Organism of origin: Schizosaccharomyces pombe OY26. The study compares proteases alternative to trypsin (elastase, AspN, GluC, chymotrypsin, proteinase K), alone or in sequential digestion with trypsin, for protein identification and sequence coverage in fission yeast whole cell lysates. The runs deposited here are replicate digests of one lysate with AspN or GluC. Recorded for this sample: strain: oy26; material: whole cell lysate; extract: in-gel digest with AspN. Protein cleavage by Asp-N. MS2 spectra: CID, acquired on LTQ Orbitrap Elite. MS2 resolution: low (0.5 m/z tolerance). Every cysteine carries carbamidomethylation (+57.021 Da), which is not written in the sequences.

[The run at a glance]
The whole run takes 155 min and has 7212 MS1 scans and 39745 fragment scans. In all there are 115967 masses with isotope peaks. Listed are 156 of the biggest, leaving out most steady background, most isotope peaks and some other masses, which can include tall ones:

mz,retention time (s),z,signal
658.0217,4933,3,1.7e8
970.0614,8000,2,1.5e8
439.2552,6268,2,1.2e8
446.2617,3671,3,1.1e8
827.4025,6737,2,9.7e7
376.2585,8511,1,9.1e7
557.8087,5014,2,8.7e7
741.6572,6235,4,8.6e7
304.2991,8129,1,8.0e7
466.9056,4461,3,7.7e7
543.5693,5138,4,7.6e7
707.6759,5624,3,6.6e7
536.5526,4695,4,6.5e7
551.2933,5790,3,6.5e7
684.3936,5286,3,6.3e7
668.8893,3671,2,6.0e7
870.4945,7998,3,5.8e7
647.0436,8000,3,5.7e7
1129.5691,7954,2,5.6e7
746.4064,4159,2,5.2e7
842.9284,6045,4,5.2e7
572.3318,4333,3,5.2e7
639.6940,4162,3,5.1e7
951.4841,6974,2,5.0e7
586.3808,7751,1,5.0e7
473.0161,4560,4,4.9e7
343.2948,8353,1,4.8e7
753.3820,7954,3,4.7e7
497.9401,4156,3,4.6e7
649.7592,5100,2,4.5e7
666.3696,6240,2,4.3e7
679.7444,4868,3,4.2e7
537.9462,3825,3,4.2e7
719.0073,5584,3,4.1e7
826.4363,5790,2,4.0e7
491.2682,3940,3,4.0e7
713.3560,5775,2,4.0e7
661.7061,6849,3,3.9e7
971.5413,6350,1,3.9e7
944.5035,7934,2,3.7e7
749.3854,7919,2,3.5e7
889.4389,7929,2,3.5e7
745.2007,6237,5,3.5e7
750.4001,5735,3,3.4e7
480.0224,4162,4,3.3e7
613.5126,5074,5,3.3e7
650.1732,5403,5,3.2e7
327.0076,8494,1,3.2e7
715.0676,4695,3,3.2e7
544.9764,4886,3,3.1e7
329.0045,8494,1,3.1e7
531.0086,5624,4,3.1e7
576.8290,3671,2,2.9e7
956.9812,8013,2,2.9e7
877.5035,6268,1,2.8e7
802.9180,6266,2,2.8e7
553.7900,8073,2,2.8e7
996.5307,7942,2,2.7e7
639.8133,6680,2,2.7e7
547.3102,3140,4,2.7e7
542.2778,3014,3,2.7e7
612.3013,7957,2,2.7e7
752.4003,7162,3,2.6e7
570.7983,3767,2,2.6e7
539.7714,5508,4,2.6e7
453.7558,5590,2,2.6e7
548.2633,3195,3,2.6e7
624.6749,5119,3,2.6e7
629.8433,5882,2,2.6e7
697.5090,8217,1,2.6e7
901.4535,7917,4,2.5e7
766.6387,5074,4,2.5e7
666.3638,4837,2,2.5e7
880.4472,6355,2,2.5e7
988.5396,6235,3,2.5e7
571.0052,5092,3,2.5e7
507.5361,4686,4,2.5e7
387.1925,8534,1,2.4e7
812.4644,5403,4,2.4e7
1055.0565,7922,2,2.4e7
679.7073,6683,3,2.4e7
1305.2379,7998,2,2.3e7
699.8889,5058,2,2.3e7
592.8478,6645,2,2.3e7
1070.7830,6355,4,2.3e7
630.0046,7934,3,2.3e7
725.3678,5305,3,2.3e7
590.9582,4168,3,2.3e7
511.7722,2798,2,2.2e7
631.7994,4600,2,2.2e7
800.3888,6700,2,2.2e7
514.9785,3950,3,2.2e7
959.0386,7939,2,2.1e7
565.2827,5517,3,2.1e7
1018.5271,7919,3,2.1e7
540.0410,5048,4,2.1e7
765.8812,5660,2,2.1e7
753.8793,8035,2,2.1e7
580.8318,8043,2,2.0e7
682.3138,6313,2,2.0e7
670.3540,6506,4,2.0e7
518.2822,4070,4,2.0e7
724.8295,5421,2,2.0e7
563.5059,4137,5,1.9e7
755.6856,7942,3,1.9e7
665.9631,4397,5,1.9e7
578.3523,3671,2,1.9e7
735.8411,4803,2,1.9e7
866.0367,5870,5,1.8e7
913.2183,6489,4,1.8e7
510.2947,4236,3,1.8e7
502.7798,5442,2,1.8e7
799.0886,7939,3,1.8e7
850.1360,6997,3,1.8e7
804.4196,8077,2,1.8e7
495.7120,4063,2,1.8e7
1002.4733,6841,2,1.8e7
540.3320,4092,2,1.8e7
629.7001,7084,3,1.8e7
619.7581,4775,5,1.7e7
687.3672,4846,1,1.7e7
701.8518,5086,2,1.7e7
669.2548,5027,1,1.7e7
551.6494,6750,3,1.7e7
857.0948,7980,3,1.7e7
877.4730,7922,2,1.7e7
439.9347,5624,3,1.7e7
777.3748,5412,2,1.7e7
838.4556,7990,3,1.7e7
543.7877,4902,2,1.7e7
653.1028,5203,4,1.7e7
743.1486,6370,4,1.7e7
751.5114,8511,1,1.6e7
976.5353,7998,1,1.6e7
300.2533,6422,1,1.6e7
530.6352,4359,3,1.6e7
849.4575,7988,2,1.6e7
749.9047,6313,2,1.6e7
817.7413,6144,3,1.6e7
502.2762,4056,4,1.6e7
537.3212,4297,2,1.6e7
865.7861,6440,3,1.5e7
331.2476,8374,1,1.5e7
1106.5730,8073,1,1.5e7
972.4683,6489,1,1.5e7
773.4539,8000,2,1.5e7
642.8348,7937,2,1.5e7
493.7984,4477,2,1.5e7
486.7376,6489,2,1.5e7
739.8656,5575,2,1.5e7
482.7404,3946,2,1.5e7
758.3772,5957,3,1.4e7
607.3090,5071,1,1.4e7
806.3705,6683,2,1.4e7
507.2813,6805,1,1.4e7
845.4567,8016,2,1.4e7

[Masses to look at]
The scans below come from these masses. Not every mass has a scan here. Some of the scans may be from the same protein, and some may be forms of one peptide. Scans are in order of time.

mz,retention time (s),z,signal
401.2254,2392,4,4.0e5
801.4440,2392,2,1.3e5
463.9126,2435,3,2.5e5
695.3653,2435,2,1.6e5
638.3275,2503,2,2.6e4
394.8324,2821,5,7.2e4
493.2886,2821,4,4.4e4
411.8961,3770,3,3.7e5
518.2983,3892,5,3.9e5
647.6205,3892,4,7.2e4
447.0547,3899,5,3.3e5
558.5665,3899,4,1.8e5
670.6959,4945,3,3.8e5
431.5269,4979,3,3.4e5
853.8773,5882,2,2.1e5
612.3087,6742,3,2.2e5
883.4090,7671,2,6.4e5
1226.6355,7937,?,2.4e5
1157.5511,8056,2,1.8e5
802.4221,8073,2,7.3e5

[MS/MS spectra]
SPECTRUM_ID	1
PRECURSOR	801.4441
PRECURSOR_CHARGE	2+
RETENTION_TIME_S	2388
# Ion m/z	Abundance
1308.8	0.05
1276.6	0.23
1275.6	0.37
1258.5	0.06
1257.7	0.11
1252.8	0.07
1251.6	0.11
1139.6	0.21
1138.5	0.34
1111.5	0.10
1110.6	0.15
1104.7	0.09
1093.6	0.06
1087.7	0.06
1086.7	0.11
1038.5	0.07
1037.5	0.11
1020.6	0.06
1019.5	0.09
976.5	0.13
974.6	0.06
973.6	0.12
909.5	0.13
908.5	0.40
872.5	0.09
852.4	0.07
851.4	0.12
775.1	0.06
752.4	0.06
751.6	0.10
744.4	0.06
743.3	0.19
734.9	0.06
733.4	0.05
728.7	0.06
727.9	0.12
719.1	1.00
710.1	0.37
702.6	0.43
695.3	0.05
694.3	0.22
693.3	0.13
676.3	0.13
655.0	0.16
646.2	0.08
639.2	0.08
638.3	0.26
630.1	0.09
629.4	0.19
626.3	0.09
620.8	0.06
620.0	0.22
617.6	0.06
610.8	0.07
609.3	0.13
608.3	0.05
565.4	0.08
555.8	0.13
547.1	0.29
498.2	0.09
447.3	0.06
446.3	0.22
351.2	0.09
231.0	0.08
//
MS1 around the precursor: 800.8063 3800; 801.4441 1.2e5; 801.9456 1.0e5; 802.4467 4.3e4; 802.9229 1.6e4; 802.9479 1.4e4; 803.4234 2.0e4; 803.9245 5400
Peak assignments: 719.1 b13++ | 702.6 y12++ | 908.5 y8 | 1275.6 y11 | 1138.5 y10 | 638.3 y11++ | 1276.6 y11 isotope | 694.3 b6 | 446.3 b4-H2O | 1139.6 y10 isotope | 629.4 y11-H2O++ | 655.0 b12++ | 693.3 y12-H2O++ | 909.5 y8 isotope | 676.3 b6-H2O | 609.3 y5-NH3 | 976.5 b9 | 851.4 y7 | 1251.6 b11 | 1257.7 y11-H2O | 1037.5 y9 | 1019.5 y9-H2O | 626.3 y5 | 1104.7 b10 | 498.2 y4 | 351.2 y3 | 565.4 b5 | 1038.5 y9 isotope | 852.4 y7 isotope | 1020.6 y9-H2O isotope | 695.3 b6 isotope | 608.3 y5-H2O | 733.4 b7-H2O | 1308.8 b12
Peptide candidates:
1) VVKHTEGPKQFGKF 99%

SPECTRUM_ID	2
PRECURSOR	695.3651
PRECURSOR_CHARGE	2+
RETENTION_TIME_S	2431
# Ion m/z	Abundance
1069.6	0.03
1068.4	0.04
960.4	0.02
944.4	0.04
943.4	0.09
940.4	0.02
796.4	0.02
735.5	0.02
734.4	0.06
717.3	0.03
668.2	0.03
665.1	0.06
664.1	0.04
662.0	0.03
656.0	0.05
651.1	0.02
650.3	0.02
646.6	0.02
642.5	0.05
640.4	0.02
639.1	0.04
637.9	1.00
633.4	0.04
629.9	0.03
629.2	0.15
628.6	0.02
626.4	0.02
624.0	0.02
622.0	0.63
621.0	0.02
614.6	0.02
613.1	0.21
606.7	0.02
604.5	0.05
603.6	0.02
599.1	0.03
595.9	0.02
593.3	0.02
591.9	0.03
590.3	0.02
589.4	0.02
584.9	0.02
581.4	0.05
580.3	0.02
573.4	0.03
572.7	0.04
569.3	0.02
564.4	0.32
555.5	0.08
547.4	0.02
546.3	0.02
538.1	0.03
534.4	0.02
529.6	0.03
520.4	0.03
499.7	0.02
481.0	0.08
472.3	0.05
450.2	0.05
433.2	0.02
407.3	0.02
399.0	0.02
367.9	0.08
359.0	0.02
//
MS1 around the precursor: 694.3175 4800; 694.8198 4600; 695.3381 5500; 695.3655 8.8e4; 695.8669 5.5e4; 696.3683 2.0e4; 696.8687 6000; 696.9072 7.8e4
Peak assignments: 637.9 y10++ | 613.1 b10++ | 629.2 y10-H2O++ or y10-NH3++ | 943.4 y7-NH3 | 734.4 y5 | 450.2 y3 | 1068.4 b9 | 944.4 y7-NH3 isotope | 717.3 y5-NH3 | 1069.6 b9 isotope | 735.5 y5 isotope
Peptide candidates:
1) DLSNPEQRKRF 99%

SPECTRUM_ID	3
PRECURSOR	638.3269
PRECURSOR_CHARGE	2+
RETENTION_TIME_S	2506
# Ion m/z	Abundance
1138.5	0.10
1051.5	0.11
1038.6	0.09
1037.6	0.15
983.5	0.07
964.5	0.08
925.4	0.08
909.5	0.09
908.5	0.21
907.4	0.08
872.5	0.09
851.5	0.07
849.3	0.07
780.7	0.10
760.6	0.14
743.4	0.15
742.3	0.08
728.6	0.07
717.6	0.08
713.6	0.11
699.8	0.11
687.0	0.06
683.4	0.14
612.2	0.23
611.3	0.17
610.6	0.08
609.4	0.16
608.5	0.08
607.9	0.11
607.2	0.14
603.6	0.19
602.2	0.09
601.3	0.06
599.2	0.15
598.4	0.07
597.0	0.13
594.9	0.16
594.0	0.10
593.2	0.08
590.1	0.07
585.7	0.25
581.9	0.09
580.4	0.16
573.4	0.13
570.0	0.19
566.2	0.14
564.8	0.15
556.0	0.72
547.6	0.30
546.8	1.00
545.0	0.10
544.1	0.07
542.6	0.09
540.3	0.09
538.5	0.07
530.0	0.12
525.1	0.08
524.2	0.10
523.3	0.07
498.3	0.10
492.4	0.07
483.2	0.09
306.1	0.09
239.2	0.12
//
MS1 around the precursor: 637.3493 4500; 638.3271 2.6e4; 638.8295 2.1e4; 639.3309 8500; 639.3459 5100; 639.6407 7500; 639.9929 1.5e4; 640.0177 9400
Against scan 1, this peptide measures about 326.23 Da lighter. Recurring here: scan 1's y4, y7, y8, y9 and y10. Moved by the same mass, divided by the ion's charge: that scan's b5 to 239.2 (b2 here), b11 to 925.4 (b8 here), b13++ to 556.0 (b10++ here).
Peak assignments: 546.8 b10-H2O++ | 556.0 b10++ | 908.5 y8 | 570.0 y10++ | 609.4 y5-NH3 | 1037.6 y9 | 239.2 b2 | 1138.5 y10 | 498.3 y4 | 909.5 y8 isotope | 1038.6 y9 isotope | 907.4 b8-H2O | 964.5 b9-H2O | 925.4 b8 | 851.5 y7
Peptide candidates:
1) HTEGPKQFGKF 99%

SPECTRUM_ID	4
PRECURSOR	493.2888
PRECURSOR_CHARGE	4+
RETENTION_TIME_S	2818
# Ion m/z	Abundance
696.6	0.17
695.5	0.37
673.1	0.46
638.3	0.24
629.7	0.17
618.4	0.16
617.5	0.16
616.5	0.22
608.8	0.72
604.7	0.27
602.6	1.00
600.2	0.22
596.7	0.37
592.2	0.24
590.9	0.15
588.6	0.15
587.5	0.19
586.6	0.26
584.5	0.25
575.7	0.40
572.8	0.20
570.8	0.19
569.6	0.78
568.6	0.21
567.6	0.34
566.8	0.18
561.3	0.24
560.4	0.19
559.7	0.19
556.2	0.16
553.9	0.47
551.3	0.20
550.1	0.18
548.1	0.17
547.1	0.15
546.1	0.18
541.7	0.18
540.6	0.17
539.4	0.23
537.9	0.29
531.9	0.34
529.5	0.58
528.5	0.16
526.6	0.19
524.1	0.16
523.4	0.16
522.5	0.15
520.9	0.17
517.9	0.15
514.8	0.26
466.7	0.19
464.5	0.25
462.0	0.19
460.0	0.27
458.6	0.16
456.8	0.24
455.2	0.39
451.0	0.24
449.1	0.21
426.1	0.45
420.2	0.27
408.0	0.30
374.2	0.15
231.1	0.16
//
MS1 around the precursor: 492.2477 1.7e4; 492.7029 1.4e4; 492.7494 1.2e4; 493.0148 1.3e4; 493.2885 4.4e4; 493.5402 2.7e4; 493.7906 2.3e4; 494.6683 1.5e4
Peak assignments: 602.6 b16+++ | 569.6 y10++ | 608.8 b11++ | 673.1 b12++ | 426.1 y11+++ | 455.2 y8++ | 695.5 b6 | 531.9 b9++ | 638.3 y11++ | 560.4 b10++ | 696.6 b6 isotope
Peptide candidates:
1) VLRVVKHTEGPKQFGKF 99%

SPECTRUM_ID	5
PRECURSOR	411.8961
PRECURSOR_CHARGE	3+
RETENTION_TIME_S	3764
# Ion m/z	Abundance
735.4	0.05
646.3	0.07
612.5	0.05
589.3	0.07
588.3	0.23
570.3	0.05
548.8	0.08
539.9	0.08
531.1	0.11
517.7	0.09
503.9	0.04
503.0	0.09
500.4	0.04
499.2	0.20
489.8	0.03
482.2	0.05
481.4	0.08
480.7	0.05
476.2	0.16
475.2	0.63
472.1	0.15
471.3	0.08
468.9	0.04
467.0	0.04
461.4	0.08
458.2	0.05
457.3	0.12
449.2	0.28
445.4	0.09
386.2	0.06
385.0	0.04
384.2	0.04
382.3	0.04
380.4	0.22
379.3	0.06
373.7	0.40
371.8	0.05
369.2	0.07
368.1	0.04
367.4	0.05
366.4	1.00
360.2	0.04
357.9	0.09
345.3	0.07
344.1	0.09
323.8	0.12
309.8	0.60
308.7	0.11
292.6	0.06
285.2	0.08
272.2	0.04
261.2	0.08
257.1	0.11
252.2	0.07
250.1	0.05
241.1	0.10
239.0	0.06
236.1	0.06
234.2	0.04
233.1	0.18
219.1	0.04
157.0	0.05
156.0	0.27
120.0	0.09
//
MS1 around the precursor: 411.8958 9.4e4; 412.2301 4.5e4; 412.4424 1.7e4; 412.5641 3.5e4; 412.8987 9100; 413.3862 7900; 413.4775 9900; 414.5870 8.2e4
Peak assignments: 475.2 y4 | 373.7 y9+++ | 156.0 y1 | 588.3 y5 | 380.4 b6++ | 499.2 b4 | 476.2 y4 isotope | 457.3 y4-H2O | 323.8 b5++ | 257.1 y2 | 120.0 Imm-F | 539.9 b9++ | 646.3 b5 | 589.3 y5 isotope | 239.0 y2-H2O | 386.2 y3-H2O | 735.4 y6 | 500.4 b4 isotope | 272.2 b2
Peptide candidates:
1) DRKVFLAFTH 99%

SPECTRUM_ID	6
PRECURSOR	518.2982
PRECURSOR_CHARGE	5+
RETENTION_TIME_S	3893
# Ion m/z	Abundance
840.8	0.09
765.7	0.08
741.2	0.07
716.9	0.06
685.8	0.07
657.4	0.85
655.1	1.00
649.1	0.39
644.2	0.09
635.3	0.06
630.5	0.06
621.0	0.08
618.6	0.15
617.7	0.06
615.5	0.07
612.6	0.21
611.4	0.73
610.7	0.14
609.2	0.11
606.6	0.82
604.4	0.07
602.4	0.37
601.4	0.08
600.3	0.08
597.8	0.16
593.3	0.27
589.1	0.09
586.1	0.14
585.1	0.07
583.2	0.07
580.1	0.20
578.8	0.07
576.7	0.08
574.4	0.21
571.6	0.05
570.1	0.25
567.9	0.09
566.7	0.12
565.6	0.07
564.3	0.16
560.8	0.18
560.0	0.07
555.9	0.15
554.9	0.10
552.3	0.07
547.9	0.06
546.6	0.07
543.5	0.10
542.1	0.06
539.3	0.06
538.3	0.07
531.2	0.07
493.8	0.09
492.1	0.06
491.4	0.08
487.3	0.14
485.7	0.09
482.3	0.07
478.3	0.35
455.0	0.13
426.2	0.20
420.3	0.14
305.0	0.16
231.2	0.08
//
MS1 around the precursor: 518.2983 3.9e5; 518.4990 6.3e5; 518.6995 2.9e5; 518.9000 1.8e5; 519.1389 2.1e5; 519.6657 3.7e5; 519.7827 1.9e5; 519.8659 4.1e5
Against scan 4, the neutral mass is about 617.33 Da heavier. Recurring here: that scan's y8++ and y10++. Moved by the same mass, divided by the ion's charge: that scan's b9++ to 840.8 (b14++ here).
Peak assignments: 655.1 b17+++ | 570.1 y10++ | 426.2 y11+++ or y7++ | 487.3 b4-NH3 | 455.0 y8++ | 609.2 y5-NH3 | 543.5 b9++ | 493.8 b8++ | 840.8 b14++ | 600.3 b5-H2O | 765.7 b20+++
Peptide candidates:
1) TVRFNVLRVVKHTEGPKQFGKF 90%

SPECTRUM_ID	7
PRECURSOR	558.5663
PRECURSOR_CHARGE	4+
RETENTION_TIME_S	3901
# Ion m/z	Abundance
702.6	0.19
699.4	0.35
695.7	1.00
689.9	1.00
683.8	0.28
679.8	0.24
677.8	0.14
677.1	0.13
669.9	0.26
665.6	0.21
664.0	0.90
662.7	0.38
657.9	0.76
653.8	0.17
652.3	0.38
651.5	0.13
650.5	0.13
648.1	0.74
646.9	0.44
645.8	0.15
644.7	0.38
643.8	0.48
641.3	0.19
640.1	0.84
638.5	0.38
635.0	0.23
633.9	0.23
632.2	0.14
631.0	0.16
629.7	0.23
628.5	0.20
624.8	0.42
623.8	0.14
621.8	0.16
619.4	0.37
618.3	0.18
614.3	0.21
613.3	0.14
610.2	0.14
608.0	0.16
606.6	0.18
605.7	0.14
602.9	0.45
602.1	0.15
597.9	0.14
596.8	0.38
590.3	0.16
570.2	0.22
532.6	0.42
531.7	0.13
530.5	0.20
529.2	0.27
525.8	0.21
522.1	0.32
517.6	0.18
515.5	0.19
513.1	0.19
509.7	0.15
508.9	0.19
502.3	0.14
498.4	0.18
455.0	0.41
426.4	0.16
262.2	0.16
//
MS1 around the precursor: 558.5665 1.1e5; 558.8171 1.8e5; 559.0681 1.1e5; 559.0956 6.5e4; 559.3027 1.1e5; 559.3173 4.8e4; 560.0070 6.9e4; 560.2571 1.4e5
Against scan 1, this peptide measures about 629.36 Da heavier. The peaks in common include scan 1's y4, y11++ and y12++.
Peak assignments: 695.7 y18+++ | 646.9 b17+++ | 638.5 y11++ | 662.7 b11++ | 702.6 y12++ | 498.4 y4 | 262.2 b2
Peptide candidates:
1) FNVLRVVKHTEGPKQFGKF 99%

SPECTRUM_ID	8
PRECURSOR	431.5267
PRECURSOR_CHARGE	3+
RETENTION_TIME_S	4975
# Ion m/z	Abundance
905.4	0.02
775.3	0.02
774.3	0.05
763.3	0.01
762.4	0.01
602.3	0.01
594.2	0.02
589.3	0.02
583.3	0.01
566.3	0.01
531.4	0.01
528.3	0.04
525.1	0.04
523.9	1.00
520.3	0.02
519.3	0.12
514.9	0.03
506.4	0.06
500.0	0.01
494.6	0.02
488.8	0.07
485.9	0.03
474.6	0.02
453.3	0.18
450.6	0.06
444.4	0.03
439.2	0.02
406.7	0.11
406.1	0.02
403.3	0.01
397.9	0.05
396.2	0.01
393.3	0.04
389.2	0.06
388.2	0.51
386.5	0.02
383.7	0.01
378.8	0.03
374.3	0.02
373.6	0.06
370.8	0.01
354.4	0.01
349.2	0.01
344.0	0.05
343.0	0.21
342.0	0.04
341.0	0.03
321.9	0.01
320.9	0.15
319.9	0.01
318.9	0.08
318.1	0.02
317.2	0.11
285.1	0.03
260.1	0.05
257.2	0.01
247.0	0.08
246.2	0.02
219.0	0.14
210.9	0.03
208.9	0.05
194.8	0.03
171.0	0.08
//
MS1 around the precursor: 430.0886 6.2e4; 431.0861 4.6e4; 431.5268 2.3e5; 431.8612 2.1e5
Peak assignments: 523.9 y9++ | 388.2 y4 | 453.3 b7++ | 219.0 a2 | 519.3 y5 | 317.2 y3 | 247.0 b2 | 488.8 b8++ | 389.2 y4 isotope | 774.3 b6 | 260.1 y5++ | 194.8 y4++ | 520.3 y5 isotope | 775.3 b6 isotope
Peptide candidates:
1) DMFHGWMAARA 99%

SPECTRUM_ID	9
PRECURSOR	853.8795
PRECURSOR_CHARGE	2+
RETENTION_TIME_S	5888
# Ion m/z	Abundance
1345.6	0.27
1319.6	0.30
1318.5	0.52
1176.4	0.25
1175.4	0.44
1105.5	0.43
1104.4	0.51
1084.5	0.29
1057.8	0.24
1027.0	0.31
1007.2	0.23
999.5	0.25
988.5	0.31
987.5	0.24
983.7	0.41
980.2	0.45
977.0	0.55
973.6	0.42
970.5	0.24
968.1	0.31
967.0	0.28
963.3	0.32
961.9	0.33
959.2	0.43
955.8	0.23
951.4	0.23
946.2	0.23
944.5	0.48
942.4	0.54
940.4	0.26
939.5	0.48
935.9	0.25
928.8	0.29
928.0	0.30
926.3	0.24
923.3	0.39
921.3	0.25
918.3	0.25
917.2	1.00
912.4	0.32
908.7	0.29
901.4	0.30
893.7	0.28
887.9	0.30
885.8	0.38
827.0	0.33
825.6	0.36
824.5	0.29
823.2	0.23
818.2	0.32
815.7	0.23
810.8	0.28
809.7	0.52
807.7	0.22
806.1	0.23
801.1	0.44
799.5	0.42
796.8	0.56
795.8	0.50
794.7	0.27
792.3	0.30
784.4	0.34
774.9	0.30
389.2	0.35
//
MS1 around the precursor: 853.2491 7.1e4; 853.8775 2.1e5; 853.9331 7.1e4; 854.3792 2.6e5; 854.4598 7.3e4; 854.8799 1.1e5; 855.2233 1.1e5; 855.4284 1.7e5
Peak assignments: 1318.5 b12 | 1104.4 y10 | 1175.4 y11 | 1105.5 y10 isotope | 389.2 y4 | 1319.6 b12 isotope | 1084.5 b10 | 1345.6 y13 | 1176.4 y11 isotope | 987.5 b9
Peptide candidates:
1) DFVGIASCHPSFPDSA 90%

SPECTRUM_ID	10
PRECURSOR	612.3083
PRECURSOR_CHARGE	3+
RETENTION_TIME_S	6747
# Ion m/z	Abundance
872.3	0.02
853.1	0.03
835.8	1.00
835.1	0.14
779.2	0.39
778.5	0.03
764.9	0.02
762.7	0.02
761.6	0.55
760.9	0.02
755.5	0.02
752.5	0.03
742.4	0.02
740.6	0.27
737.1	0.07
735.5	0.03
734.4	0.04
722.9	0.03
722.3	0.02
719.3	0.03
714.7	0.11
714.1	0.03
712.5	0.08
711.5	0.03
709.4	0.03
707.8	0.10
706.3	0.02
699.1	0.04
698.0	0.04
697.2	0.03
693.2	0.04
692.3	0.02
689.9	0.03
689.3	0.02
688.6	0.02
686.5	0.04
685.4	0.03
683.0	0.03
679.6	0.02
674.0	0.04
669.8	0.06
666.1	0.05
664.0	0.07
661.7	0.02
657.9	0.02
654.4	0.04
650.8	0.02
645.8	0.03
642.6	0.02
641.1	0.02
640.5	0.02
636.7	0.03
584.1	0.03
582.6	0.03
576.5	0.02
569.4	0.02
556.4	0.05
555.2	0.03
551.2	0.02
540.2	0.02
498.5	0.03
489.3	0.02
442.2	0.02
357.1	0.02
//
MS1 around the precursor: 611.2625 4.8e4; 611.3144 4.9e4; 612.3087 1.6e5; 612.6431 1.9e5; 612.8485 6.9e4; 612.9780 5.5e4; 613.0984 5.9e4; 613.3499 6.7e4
Peak assignments: 835.8 b13++ | 779.2 b12++ | 714.7 b11++ | 734.4 y5 | 442.2 b4
Peptide candidates:
1) DLGRQVFERYYELF 70%
2) other 30%

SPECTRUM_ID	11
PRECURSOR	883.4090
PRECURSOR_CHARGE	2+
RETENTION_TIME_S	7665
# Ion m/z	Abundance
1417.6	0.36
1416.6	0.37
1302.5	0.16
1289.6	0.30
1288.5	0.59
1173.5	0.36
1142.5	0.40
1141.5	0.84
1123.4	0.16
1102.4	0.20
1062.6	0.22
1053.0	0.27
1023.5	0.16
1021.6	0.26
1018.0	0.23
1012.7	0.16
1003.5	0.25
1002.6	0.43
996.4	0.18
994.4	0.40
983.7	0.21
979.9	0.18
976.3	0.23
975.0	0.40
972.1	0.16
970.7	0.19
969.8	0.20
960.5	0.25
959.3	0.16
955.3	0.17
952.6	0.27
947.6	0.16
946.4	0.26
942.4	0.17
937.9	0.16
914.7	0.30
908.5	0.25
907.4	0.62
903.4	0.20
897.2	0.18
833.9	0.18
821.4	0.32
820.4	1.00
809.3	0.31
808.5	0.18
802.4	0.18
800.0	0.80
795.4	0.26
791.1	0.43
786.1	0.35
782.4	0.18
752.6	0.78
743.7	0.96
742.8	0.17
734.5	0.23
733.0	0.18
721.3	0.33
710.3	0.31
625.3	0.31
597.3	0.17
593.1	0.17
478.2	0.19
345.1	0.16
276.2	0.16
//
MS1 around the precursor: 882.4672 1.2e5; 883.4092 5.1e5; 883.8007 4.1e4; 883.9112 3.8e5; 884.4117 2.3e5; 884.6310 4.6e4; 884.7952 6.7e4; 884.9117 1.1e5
Peak assignments: 820.4 b7 | 1141.5 b10 | 752.6 b13++ or y13-H2O++ | 907.4 b8 | 1288.5 b11 | 994.4 b9 | 1142.5 b10 isotope | 1416.6 b12 | 1417.6 b12 isotope | 1173.5 y10 | 721.3 b6 | 821.4 b7 isotope | 625.3 y5 | 1289.6 b11 isotope | 946.4 y8 | 908.5 b8 isotope | 976.3 b9-H2O | 478.2 y4 | 733.0 y12++ | 802.4 b7-H2O | 593.1 b5 | 1123.4 b10-H2O
Peptide candidates:
1) DEGYQKVSSFFQSLM 99%

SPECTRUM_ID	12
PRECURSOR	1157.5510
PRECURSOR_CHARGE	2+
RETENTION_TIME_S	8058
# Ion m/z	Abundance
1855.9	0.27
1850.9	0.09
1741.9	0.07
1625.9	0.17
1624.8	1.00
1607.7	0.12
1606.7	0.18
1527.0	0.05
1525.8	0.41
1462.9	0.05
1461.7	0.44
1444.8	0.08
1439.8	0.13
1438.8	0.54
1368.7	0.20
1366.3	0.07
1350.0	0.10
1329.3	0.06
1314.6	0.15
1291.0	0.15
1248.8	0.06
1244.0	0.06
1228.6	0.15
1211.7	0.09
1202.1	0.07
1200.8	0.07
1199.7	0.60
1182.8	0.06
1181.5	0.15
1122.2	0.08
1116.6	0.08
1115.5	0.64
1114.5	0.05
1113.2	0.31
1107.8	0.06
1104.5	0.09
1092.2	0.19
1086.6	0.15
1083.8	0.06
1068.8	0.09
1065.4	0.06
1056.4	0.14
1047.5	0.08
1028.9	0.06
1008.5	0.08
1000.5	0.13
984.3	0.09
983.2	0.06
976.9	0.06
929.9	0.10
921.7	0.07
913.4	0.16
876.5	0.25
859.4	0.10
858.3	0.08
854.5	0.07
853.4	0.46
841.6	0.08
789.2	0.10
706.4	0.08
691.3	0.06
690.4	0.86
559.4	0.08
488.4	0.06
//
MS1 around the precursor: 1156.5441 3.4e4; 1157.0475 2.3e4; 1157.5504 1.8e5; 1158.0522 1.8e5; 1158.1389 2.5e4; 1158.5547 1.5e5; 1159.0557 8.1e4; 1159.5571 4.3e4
Peak assignments: 1624.8 b14 | 690.4 y6 | 1115.5 y9 | 1199.7 b11 | 1438.8 y12 | 853.4 y7 | 1461.7 b13 | 1525.8 y13 | 1855.9 y16 | 876.5 b8 | 1606.7 b14-H2O | 1625.9 b14 isotope | 1228.6 y10 | 1314.6 b12 | 1181.5 b11-H2O | 1086.6 b10 | 1439.8 y12 isotope | 1000.5 y8 | 1607.7 b14-H2O isotope | 859.4 b8-NH3 | 789.2 b7 | 1850.9 b16 | 1116.6 y9 isotope | 858.3 b8-H2O | 1741.9 y15 | 854.5 y7 isotope | 1200.8 b11 isotope | 691.3 y6 isotope | 1462.9 b13 isotope
Peptide candidates:
1) DLMVNSESPIIDFYPENFAL 99%

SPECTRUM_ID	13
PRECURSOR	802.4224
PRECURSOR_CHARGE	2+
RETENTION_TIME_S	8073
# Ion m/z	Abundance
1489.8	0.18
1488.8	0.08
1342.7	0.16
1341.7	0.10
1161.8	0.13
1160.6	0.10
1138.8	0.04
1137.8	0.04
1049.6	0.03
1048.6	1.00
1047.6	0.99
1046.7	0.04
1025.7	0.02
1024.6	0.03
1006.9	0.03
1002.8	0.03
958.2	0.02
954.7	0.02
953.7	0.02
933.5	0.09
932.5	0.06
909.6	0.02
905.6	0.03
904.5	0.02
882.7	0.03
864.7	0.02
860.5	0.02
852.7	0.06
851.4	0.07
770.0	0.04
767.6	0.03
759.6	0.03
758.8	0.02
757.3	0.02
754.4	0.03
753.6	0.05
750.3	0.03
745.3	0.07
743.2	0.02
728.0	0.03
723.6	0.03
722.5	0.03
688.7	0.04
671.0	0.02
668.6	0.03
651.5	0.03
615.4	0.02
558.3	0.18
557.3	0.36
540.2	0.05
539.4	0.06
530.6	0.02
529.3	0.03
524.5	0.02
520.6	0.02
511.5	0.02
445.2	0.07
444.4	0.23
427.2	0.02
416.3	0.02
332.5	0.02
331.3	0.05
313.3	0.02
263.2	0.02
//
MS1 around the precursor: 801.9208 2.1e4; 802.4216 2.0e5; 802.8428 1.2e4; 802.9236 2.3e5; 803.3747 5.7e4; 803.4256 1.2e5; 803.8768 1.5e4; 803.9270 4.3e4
Peak assignments: 1047.6 y10 | 557.3 b5 | 444.4 b4 | 1160.6 y11 | 1341.7 b13 | 933.5 y9-NH3 | 445.2 b4 isotope | 851.4 y8 | 539.4 b5-H2O | 932.5 y9-H2O | 331.3 b3 | 753.6 b7 | 1137.8 b11 | 529.3 a5 | 722.5 y7 | 1024.6 b10 | 651.5 y6 | 263.2 y2 | 1025.7 b10 isotope | 427.2 b4-NH3
Peptide candidates:
1) DSQIIPVEAALGFFP 98%

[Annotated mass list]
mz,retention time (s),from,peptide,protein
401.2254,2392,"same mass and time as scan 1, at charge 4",VVKHTEGPKQFGKF,rps1101
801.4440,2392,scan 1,VVKHTEGPKQFGKF,rps1101
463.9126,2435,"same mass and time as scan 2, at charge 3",DLSNPEQRKRF,SPBC30D10.14
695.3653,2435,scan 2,DLSNPEQRKRF,SPBC30D10.14
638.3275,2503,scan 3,HTEGPKQFGKF,rps1101
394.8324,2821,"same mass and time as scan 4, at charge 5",VLRVVKHTEGPKQFGKF,rps1101
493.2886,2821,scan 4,VLRVVKHTEGPKQFGKF,rps1101
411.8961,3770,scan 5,DRKVFLAFTH,pho4 (or a close relative)
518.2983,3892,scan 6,TVRFNVLRVVKHTEGPKQFGKF,rps1101
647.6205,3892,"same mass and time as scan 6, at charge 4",TVRFNVLRVVKHTEGPKQFGKF,rps1101
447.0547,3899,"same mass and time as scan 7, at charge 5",FNVLRVVKHTEGPKQFGKF,rps1101
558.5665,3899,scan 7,FNVLRVVKHTEGPKQFGKF,rps1101
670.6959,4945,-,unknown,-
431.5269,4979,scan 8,DMFHGWMAARA,SPBC30D10.14
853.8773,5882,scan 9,DFVGIASCHPSFPDSA,SPBC30D10.14
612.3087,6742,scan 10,DLGRQVFERYYELF (uncertain),"pho4, if the peptide is right"
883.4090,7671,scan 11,DEGYQKVSSFFQSLM,SPBC30D10.14
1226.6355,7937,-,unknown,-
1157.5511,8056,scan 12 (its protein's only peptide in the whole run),DLMVNSESPIIDFYPENFAL,exo2 (rests on one peptide)
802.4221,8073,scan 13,DSQIIPVEAALGFFP,pho4

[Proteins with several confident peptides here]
- Scans 1, 3, 4, 6 and 7: 5 peptides of Small ribosomal subunit protein uS17A (rps1101, P0CT73). These scans cover residues 131-152 of its 152 residues.
- Scans 2, 8, 9 and 11: 4 peptides of Uncharacterized AIM2 family protein C30D10.14 (SPBC30D10.14, O14359). These scans cover residues 153-168 and 213-249 of its 249 residues.
- Scans 5 and 13: 2 peptides of Thiamine-repressible acid phosphatase pho4 (pho4, Q01682). These scans cover residues 331-355 of its 463 residues. 1 of the peptides could also come from a close relative. Scan 10 may belong here too.